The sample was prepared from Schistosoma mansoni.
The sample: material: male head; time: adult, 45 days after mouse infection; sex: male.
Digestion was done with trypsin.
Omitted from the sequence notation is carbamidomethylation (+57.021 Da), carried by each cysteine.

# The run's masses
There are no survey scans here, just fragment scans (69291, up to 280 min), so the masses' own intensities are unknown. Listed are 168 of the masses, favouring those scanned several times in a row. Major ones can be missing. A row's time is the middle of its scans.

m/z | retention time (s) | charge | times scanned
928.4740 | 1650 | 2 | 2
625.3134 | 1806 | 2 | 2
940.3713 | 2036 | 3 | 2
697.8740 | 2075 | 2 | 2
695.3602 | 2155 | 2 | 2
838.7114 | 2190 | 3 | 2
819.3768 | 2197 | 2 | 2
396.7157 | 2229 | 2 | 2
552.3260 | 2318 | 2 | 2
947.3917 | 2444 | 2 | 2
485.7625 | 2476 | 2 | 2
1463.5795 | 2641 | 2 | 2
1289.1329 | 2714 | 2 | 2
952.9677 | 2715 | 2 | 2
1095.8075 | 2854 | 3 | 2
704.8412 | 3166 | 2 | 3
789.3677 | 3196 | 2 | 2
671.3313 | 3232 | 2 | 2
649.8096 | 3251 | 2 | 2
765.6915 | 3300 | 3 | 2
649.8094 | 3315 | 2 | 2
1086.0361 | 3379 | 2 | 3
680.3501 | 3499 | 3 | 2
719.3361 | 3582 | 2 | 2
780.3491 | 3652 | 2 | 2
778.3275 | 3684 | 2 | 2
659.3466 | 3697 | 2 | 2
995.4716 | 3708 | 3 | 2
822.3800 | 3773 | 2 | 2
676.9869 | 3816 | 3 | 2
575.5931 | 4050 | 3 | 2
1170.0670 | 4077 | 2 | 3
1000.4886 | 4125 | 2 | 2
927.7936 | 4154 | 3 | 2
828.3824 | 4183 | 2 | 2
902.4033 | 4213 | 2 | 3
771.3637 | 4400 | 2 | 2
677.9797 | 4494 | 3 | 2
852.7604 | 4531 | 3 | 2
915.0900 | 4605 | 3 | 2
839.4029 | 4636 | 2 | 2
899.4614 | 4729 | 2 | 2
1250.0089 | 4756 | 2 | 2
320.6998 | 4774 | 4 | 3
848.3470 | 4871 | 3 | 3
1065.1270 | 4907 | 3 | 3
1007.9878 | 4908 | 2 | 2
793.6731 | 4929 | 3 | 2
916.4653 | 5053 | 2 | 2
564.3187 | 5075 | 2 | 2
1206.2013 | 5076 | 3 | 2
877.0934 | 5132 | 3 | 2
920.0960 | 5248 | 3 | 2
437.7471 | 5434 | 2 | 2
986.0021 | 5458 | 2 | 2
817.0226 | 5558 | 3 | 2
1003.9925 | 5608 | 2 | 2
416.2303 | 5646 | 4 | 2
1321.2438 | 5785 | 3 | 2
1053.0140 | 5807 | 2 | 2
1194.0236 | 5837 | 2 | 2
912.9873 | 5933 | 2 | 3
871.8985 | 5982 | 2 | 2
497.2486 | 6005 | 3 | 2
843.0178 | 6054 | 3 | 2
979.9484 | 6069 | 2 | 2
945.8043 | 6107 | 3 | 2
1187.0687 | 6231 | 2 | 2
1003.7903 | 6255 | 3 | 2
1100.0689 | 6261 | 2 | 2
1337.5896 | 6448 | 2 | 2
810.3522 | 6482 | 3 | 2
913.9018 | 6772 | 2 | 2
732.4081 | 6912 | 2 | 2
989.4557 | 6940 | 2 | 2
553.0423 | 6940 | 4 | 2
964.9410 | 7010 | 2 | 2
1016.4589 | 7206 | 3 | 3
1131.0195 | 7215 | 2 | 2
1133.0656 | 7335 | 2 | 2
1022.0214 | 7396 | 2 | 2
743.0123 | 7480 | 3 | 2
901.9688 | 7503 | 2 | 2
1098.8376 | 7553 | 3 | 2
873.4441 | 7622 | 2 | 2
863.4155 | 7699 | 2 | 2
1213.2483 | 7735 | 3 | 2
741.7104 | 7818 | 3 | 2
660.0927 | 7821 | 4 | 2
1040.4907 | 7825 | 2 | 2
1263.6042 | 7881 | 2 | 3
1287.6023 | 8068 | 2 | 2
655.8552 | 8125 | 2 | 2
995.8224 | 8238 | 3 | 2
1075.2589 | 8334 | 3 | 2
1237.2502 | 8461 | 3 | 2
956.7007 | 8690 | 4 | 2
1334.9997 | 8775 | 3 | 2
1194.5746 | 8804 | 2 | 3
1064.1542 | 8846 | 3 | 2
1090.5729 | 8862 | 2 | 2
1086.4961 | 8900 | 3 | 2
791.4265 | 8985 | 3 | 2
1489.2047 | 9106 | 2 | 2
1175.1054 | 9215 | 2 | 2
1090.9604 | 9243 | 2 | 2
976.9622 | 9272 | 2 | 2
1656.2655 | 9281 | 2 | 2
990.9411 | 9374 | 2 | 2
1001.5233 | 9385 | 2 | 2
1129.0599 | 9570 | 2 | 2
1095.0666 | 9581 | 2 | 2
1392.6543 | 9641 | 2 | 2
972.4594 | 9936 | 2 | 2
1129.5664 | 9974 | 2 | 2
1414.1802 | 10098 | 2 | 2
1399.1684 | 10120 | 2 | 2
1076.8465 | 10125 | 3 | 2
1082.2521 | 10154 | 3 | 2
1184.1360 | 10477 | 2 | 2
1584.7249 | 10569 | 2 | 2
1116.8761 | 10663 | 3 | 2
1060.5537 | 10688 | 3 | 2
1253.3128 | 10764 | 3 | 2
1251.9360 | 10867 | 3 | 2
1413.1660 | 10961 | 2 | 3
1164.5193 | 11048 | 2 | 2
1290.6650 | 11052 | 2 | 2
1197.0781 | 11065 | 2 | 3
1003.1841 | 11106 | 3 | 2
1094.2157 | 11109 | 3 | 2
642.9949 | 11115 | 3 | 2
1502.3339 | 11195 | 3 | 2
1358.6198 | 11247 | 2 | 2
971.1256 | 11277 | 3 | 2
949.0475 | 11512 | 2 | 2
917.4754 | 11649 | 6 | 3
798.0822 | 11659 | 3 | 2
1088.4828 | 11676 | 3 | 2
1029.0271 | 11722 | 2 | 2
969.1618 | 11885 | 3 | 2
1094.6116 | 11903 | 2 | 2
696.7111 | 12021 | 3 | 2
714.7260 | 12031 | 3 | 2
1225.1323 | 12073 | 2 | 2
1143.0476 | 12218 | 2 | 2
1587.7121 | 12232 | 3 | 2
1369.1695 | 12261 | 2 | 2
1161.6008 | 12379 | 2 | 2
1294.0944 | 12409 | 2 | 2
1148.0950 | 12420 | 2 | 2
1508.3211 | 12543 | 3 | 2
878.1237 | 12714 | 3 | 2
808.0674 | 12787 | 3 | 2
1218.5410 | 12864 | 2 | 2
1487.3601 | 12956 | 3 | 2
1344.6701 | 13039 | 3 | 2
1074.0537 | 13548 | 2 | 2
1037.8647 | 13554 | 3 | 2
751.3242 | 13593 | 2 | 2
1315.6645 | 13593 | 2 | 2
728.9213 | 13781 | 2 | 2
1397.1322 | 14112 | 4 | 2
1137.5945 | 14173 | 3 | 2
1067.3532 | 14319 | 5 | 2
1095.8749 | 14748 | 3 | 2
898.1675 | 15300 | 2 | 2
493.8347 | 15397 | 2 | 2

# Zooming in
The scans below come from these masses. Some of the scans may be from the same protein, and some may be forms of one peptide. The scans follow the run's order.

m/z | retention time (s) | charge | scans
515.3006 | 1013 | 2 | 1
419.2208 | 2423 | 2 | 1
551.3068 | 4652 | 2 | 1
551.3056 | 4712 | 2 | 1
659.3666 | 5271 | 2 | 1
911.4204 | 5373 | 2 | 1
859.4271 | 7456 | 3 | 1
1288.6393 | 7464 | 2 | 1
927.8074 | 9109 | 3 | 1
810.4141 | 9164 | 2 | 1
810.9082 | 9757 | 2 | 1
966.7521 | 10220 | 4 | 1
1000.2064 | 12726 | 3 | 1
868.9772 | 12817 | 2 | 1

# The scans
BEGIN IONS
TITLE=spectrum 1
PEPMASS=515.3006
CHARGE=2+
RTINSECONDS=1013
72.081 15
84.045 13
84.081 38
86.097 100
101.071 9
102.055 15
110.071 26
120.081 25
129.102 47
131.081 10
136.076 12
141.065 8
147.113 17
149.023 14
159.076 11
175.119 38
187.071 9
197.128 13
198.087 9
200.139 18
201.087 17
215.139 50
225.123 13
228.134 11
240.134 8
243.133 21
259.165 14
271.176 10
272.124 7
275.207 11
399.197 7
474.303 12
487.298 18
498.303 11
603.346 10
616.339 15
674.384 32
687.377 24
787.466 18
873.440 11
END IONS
Match: ELIAEAQKK
ID confidence: confident
Fragment assignments:
| m/z | ion |
|---|---|
| 84.045 | imm E-H2O |
| 84.081 | imm K-NH3 |
| 86.097 | imm L/I |
| 101.071 | imm Q |
| 102.055 | a1 |
| 129.102 | y1-H2O |
| 147.113 | y1 |
| 215.139 | a2 |
| 225.123 | b2-H2O |
| 243.133 | b2 |
| 272.124 | AEA internal |
| 275.207 | y2 |
| 474.303 | y4 |
| 603.346 | y5 |
| 674.384 | y6 |
| 787.466 | y7 |

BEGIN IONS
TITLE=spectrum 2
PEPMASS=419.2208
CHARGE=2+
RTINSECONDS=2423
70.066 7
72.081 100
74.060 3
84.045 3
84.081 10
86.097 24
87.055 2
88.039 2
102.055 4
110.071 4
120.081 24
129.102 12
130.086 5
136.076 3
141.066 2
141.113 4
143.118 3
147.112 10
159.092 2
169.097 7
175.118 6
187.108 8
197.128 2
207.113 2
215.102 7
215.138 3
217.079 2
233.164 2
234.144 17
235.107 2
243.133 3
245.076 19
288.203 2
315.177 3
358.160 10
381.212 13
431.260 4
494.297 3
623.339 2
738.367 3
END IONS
Match: VDELFSK
ID confidence: confident
Fragment assignments:
| m/z | ion |
|---|---|
| 72.081 | imm V |
| 84.045 | imm E-H2O |
| 84.081 | imm K-NH3 |
| 86.097 | imm L/I |
| 88.039 | imm D |
| 102.055 | imm E |
| 120.081 | imm F |
| 129.102 | y1-H2O |
| 130.086 | y1-NH3 |
| 147.112 | y1 |
| 187.108 | a2 |
| 207.113 | FS-CO internal |
| 215.102 | b2 |
| 215.138 | EL-CO internal |
| 217.079 | DE-CO internal |
| 234.144 | y2 |
| 235.107 | FS internal |
| 243.133 | EL internal |
| 245.076 | DE internal |
| 358.160 | DEL internal |
| 381.212 | y3 |
| 494.297 | y4 |
| 623.339 | y5 |
| 738.367 | y6 |

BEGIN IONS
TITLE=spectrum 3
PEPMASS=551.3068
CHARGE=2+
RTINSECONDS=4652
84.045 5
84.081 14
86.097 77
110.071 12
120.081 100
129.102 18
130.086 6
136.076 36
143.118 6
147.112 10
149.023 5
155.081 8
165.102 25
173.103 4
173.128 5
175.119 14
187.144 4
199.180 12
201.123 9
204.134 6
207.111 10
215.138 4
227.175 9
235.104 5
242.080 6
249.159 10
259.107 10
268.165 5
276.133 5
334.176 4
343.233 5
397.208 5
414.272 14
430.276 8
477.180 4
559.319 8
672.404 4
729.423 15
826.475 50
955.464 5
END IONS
Match: FQPGIELAAR
ID confidence: confident
Fragment assignments:
| m/z | ion |
|---|---|
| 84.045 | imm E-H2O |
| 86.097 | imm L/I |
| 120.081 | imm F |
| 155.081 | PG internal |
| 175.119 | y1 |
| 259.107 | b2-NH3 |
| 268.165 | PGI internal |
| 276.133 | b2 |
| 397.208 | PGIE internal |
| 430.276 | y4 |
| 559.319 | y5 |
| 672.404 | y6 |
| 729.423 | y7 |
| 826.475 | y8 |

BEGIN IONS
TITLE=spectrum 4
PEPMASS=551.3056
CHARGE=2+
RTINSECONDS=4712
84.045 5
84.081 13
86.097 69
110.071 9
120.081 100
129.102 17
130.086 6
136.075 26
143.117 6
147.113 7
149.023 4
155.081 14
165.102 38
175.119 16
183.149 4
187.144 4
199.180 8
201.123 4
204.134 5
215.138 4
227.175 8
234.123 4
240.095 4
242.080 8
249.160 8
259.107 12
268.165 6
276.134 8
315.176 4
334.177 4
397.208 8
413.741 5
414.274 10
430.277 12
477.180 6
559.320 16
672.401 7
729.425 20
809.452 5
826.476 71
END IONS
The same precursor as scan 3. The peaks in common include scan 3's b2, y1, y4, y5, y6, y7 and y8.
Match: FQPGIELAAR
ID confidence: confident
Fragment assignments:
| m/z | ion |
|---|---|
| 84.045 | imm E-H2O |
| 86.097 | imm L/I |
| 120.081 | imm F |
| 155.081 | PG internal |
| 175.119 | y1 |
| 259.107 | b2-NH3 |
| 268.165 | PGI internal |
| 276.134 | b2 |
| 397.208 | PGIE internal |
| 413.741 | y8++ |
| 430.277 | y4 |
| 559.320 | y5 |
| 672.401 | y6 |
| 729.425 | y7 |
| 809.452 | y8-NH3 |
| 826.476 | y8 |

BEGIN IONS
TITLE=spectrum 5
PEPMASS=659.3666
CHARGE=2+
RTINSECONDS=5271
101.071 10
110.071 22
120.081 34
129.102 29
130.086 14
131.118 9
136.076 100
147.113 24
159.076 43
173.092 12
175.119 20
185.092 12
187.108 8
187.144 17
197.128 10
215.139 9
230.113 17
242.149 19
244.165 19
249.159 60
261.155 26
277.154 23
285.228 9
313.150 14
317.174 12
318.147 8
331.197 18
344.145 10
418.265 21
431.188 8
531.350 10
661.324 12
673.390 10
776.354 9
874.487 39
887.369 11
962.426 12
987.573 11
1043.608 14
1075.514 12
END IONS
Match: TGIVSIISASQNK
ID confidence: possible
Fragment assignments:
| m/z | ion |
|---|---|
| 101.071 | imm Q |
| 129.102 | y1-H2O |
| 130.086 | y1-NH3 |
| 147.113 | y1 |
| 159.076 | b2 |
| 244.165 | a3 |
| 261.155 | y2 |

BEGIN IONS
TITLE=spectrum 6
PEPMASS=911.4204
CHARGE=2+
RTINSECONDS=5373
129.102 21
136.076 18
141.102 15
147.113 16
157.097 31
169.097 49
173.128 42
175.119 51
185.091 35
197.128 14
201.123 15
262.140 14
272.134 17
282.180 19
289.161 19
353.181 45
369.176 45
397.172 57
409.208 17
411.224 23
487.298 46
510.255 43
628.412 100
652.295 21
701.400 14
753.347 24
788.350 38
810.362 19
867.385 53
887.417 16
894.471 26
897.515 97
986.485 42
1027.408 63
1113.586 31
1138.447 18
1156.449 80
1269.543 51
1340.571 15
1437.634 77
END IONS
Match: SIPSPAIECGGTNEFDK
ID confidence: confident
Fragment assignments:
| m/z | ion |
|---|---|
| 129.102 | y1-H2O |
| 147.113 | y1 |
| 173.128 | a2 |
| 201.123 | b2 |
| 262.140 | y2 |
| 282.180 | PAI internal |
| 353.181 | PSPA internal |
| 409.208 | y3 |
| 411.224 | PAIE internal |
| 652.295 | y5 |
| 753.347 | y6 |
| 810.362 | y7 |
| 867.385 | y8 |
| 1027.408 | y9 |
| 1138.447 | y10-H2O |
| 1156.449 | y10 |
| 1269.543 | y11 |
| 1340.571 | y12 |
| 1437.634 | y13 |

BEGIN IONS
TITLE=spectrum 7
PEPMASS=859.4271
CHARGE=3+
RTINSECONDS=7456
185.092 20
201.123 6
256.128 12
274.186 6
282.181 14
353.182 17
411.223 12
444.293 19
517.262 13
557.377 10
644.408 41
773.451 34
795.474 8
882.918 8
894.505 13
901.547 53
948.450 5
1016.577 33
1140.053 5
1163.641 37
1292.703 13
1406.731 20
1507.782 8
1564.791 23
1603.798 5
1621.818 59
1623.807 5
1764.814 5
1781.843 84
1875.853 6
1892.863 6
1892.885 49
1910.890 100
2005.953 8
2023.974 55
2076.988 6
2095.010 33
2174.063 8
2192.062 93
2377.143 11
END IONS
Relative to scan 6, the neutral mass is about 754.43 Da heavier. The peaks in common include scan 6's b2. Moved by the same mass: that scan's y1 to 901.547 (y8 here), y2 to 1016.577 (y9 here), y3 to 1163.641 (y10 here), y5 to 1406.731 (y12 here), y6 to 1507.782 (y13 here).
Match: SIPSPAIECGGTNEFDKESLGIVR
ID confidence: confident
Fragment assignments:
| m/z | ion |
|---|---|
| 185.092 | PS internal |
| 201.123 | b2 |
| 256.128 | SPA internal |
| 274.186 | y2 |
| 282.181 | PAI internal |
| 353.182 | PSPA internal |
| 411.223 | PAIE internal |
| 444.293 | y4 |
| 557.377 | y5 |
| 644.408 | y6 |
| 773.451 | y7 |
| 882.918 | y16-NH3++ |
| 901.547 | y8 |
| 1016.577 | y9 |
| 1140.053 | y21++ |
| 1163.641 | y10 |
| 1406.731 | y12 |
| 1507.782 | y13 |
| 1564.791 | y14 |
| 1603.798 | y15-H2O |
| 1621.818 | y15 |
| 1764.814 | y16-NH3 |
| 1781.843 | y16 |
| 1892.885 | y17-H2O |
| 1910.890 | y17 |
| 2005.953 | y18-H2O |
| 2023.974 | y18 |
| 2076.988 | y19-H2O |
| 2095.010 | y19 |
| 2174.063 | y20-H2O |
| 2192.062 | y20 |

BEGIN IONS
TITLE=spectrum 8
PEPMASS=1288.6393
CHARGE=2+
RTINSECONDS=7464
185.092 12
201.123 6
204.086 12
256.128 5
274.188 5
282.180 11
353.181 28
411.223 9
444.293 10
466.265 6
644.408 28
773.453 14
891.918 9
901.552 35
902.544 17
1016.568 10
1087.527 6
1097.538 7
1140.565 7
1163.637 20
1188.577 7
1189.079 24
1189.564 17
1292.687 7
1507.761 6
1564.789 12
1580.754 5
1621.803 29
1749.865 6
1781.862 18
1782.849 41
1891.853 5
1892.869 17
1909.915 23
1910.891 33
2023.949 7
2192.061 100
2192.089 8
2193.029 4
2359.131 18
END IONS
The same neutral mass as scan 7, in a different charge state and at about the same time. The peaks in common include scan 7's y10, y13, y14, y15, y16, y17, y18 and y20.
Match: SIPSPAIECGGTNEFDKESLGIVR
ID confidence: confident
Fragment assignments:
| m/z | ion |
|---|---|
| 185.092 | PS internal |
| 201.123 | b2 |
| 256.128 | SPA internal |
| 274.188 | y2 |
| 282.180 | PAI internal |
| 353.181 | PSPA internal |
| 411.223 | PAIE internal |
| 444.293 | y4 |
| 466.265 | PSPAI internal |
| 644.408 | y6 |
| 773.453 | y7 |
| 901.552 | y8 |
| 1016.568 | y9 |
| 1087.527 | y20-H2O++ |
| 1163.637 | y10 |
| 1188.577 | y22++ |
| 1292.687 | y11 |
| 1507.761 | y13 |
| 1564.789 | y14 |
| 1621.803 | y15 |
| 1781.862 | y16 |
| 1892.869 | y17-H2O |
| 1910.891 | y17 |
| 2023.949 | y18 |
| 2192.061 | y20 |
| 2359.131 | y22-NH3 |

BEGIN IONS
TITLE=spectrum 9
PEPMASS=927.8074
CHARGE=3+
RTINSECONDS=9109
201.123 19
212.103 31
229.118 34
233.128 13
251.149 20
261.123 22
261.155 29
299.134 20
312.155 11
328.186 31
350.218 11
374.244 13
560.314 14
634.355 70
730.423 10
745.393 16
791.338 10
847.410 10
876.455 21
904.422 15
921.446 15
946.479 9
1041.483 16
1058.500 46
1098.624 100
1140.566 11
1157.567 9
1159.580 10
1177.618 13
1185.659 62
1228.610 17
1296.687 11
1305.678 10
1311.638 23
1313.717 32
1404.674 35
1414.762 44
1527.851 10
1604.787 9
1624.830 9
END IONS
Match: PNSFNTFIHVATFQSTINQPYINK
ID confidence: confident
Fragment assignments:
| m/z | ion |
|---|---|
| 212.103 | b2 |
| 233.128 | PY-CO internal |
| 251.149 | IH internal |
| 261.123 | PY internal |
| 261.155 | y2 |
| 299.134 | b3 |
| 350.218 | IHV internal |
| 634.355 | y5 |
| 745.393 | y6-NH3 |
| 791.338 | b7-NH3 |
| 876.455 | y7 |
| 904.422 | b8-NH3 |
| 921.446 | b8 |
| 1041.483 | b9-NH3 |
| 1058.500 | b9 |
| 1157.567 | b10 |
| 1177.618 | y10 |
| 1228.610 | b11 |
| 1305.678 | y11 |
| 1311.638 | b12-H2O |
| 1604.787 | b14 |
| 1624.830 | y14 |

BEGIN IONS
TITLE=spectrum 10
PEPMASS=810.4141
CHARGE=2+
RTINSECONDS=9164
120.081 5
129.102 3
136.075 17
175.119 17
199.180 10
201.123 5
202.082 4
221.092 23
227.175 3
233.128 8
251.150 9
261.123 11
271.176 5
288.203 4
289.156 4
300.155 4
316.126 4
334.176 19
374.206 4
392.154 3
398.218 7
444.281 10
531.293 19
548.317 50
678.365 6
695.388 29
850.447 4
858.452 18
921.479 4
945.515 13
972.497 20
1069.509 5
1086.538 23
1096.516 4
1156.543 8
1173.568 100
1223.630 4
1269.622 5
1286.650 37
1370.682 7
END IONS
Match: YGIISNNYFPYLR
ID confidence: confident
Fragment assignments:
| m/z | ion |
|---|---|
| 120.081 | imm F |
| 136.075 | imm Y |
| 175.119 | y1 |
| 199.180 | II-CO internal |
| 201.123 | IS internal |
| 202.082 | SN internal |
| 221.092 | b2 |
| 227.175 | II internal |
| 233.128 | PY-CO internal |
| 261.123 | PY internal |
| 271.176 | y2-NH3 |
| 288.203 | y2 |
| 316.126 | SNN internal |
| 334.176 | b3 |
| 374.206 | PYL internal |
| 392.154 | NNY internal |
| 531.293 | y4-NH3 |
| 548.317 | y4 |
| 678.365 | y5-NH3 |
| 695.388 | y5 |
| 858.452 | y6 |
| 972.497 | y7 |
| 1069.509 | y8-NH3 |
| 1086.538 | y8 |
| 1156.543 | y9-NH3 |
| 1173.568 | y9 |
| 1269.622 | y10-NH3 |
| 1286.650 | y10 |

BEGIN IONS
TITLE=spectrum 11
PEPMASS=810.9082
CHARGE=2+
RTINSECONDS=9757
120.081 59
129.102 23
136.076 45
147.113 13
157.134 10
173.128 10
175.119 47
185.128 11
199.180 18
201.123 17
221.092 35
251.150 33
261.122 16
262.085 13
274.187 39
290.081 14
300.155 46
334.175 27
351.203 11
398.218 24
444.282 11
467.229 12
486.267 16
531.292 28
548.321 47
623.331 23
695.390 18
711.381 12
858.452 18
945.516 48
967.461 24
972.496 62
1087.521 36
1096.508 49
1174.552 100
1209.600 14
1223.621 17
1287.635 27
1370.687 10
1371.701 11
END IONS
Compared with scan 10, the neutral mass is about 0.99 Da heavier. The peaks in common include scan 10's b2, b3, y1, y4, y5, y6 and y7. Shifted by that mass: scan 10's y8 to 1087.521, y9 to 1174.552, y10 to 1287.635.
Match: YGIISN[Deamidated]NYFPYLR
ID confidence: confident
Fragment assignments:
| m/z | ion |
|---|---|
| 120.081 | imm F |
| 136.076 | imm Y |
| 173.128 | IS-CO internal |
| 175.119 | y1 |
| 201.123 | IS internal |
| 221.092 | b2 |
| 261.122 | PY internal |
| 334.175 | b3 |
| 531.292 | y4-NH3 |
| 548.321 | y4 |
| 695.390 | y5 |
| 858.452 | y6 |
| 972.496 | y7 |
| 1087.521 | y8 |
| 1174.552 | y9 |
| 1287.635 | y10 |

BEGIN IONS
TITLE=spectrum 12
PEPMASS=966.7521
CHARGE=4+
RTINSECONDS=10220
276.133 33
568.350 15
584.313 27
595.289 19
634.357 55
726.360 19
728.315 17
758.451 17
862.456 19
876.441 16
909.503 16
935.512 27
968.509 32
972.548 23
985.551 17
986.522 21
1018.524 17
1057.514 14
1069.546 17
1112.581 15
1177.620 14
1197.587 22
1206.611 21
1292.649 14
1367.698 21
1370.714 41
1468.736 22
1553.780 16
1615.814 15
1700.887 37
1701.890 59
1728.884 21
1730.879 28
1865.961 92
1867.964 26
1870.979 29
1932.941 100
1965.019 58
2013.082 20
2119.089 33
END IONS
Against scan 9, this peptide measures about 1082.58 Da heavier. Shared peaks include scan 9's y5, y7 and y10.
Match: FQPGIELAARPNSFNTFIHVATFQSTINQPYINK
ID confidence: possible
Fragment assignments:
| m/z | ion |
|---|---|
| 276.133 | b2 |
| 634.357 | y5 |
| 862.456 | y15++ |
| 876.441 | y7 |
| 1177.620 | y10 |
| 1206.611 | b22++ |
| 1553.780 | y13 |
| 1615.814 | b29++ |

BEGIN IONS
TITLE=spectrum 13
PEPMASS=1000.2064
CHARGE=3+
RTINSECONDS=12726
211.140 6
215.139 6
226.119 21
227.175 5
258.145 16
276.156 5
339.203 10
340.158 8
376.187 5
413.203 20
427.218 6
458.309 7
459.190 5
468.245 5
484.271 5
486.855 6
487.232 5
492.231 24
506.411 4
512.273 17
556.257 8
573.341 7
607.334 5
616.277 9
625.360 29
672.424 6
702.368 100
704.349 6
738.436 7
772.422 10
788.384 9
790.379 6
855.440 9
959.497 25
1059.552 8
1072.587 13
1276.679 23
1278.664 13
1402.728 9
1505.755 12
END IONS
Match: ILPLSDVIFPNQFEAEILSGIPITDEK
ID confidence: probable
Fragment assignments:
| m/z | ion |
|---|---|
| 215.139 | IT internal |
| 227.175 | b2 |
| 258.145 | y2-H2O |
| 276.156 | y2 |
| 413.203 | PLSD internal |
| 427.218 | PITD internal |
| 487.232 | FPNQ internal |
| 492.231 | y4 |
| 512.273 | PLSDV internal |
| 556.257 | PITDE internal |
| 616.277 | PNQFE internal |
| 702.368 | y6 |
| 738.436 | b7 |
| 855.440 | y8-NH3 |
| 959.497 | y9 |
| 1072.587 | y10 |

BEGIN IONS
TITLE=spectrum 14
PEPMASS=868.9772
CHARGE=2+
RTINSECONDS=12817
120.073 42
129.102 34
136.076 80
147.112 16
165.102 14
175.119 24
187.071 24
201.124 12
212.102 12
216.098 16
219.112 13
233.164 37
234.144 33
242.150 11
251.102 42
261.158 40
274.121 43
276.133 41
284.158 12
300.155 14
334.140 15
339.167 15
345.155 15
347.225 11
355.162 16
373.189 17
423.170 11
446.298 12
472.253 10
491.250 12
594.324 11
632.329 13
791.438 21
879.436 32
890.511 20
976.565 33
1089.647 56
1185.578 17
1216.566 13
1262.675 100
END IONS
Match: DAFQSVLSTIQTVLSK
ID confidence: confident
Fragment assignments:
| m/z | ion |
|---|---|
| 129.102 | y1-H2O |
| 147.112 | y1 |
| 187.071 | b2 |
| 234.144 | y2 |
| 334.140 | b3 |
| 347.225 | y3 |
| 446.298 | y4 |
| 976.565 | y9 |
| 1089.647 | y10 |

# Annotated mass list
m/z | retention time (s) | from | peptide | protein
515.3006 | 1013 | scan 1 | ELIAEAQKK | Putative soluble NSF attachment protein (SNAP) (A0A3Q0KGK8)
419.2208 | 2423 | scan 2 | VDELFSK | Sodium/potassium-transporting ATPase subunit beta (A0A5K4FAC5)
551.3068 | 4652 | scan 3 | FQPGIELAAR | Sodium/potassium-transporting ATPase subunit beta (A0A5K4FAC5)
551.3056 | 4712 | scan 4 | FQPGIELAAR | Sodium/potassium-transporting ATPase subunit beta (A0A5K4FAC5)
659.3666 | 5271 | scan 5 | TGIVSIISASQNK (uncertain) | ANK_REP_REGION domain-containing protein (A0A5K4FF85), if the peptide is right
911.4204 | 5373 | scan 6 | SIPSPAIECGGTNEFDK | Sodium/potassium-transporting ATPase subunit beta (A0A5K4FAC5)
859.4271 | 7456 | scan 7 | SIPSPAIECGGTNEFDKESLGIVR | Sodium/potassium-transporting ATPase subunit beta (A0A5K4FAC5)
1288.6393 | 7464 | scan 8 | SIPSPAIECGGTNEFDKESLGIVR | Sodium/potassium-transporting ATPase subunit beta (A0A5K4FAC5)
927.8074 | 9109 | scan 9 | PNSFNTFIHVATFQSTINQPYINK | Sodium/potassium-transporting ATPase subunit beta (A0A5K4FAC5)
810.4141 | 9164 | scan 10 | YGIISNNYFPYLR | Sodium/potassium-transporting ATPase subunit beta (A0A5K4FAC5)
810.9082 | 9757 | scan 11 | YGIISN[Deamidated]NYFPYLR | Sodium/potassium-transporting ATPase subunit beta (A0A5K4FAC5)
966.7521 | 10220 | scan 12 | FQPGIELAARPNSFNTFIHVATFQSTINQPYINK (uncertain) | Sodium/potassium-transporting ATPase subunit beta (A0A5K4FAC5), if the peptide is right
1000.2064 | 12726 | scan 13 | ILPLSDVIFPNQFEAEILSGIPITDEK | Pyridoxal kinase (G4LYD4)
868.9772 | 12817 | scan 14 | DAFQSVLSTIQTVLSK | Pyridoxal kinase (G4LYD4)

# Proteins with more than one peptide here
- Scans 2, 3, 4, 6, 7, 8, 9, 10 and 11: 6 peptides of Sodium/potassium-transporting ATPase subunit beta (A0A5K4FAC5). These scans cover residues 79-119, 186-209 and 222-234 of its 285 residues. Scan 12 may belong here too.
- Scans 13 and 14: 2 peptides of Pyridoxal kinase (PK, G4LYD4). These scans cover residues 141-167 and 283-298 of its 340 residues.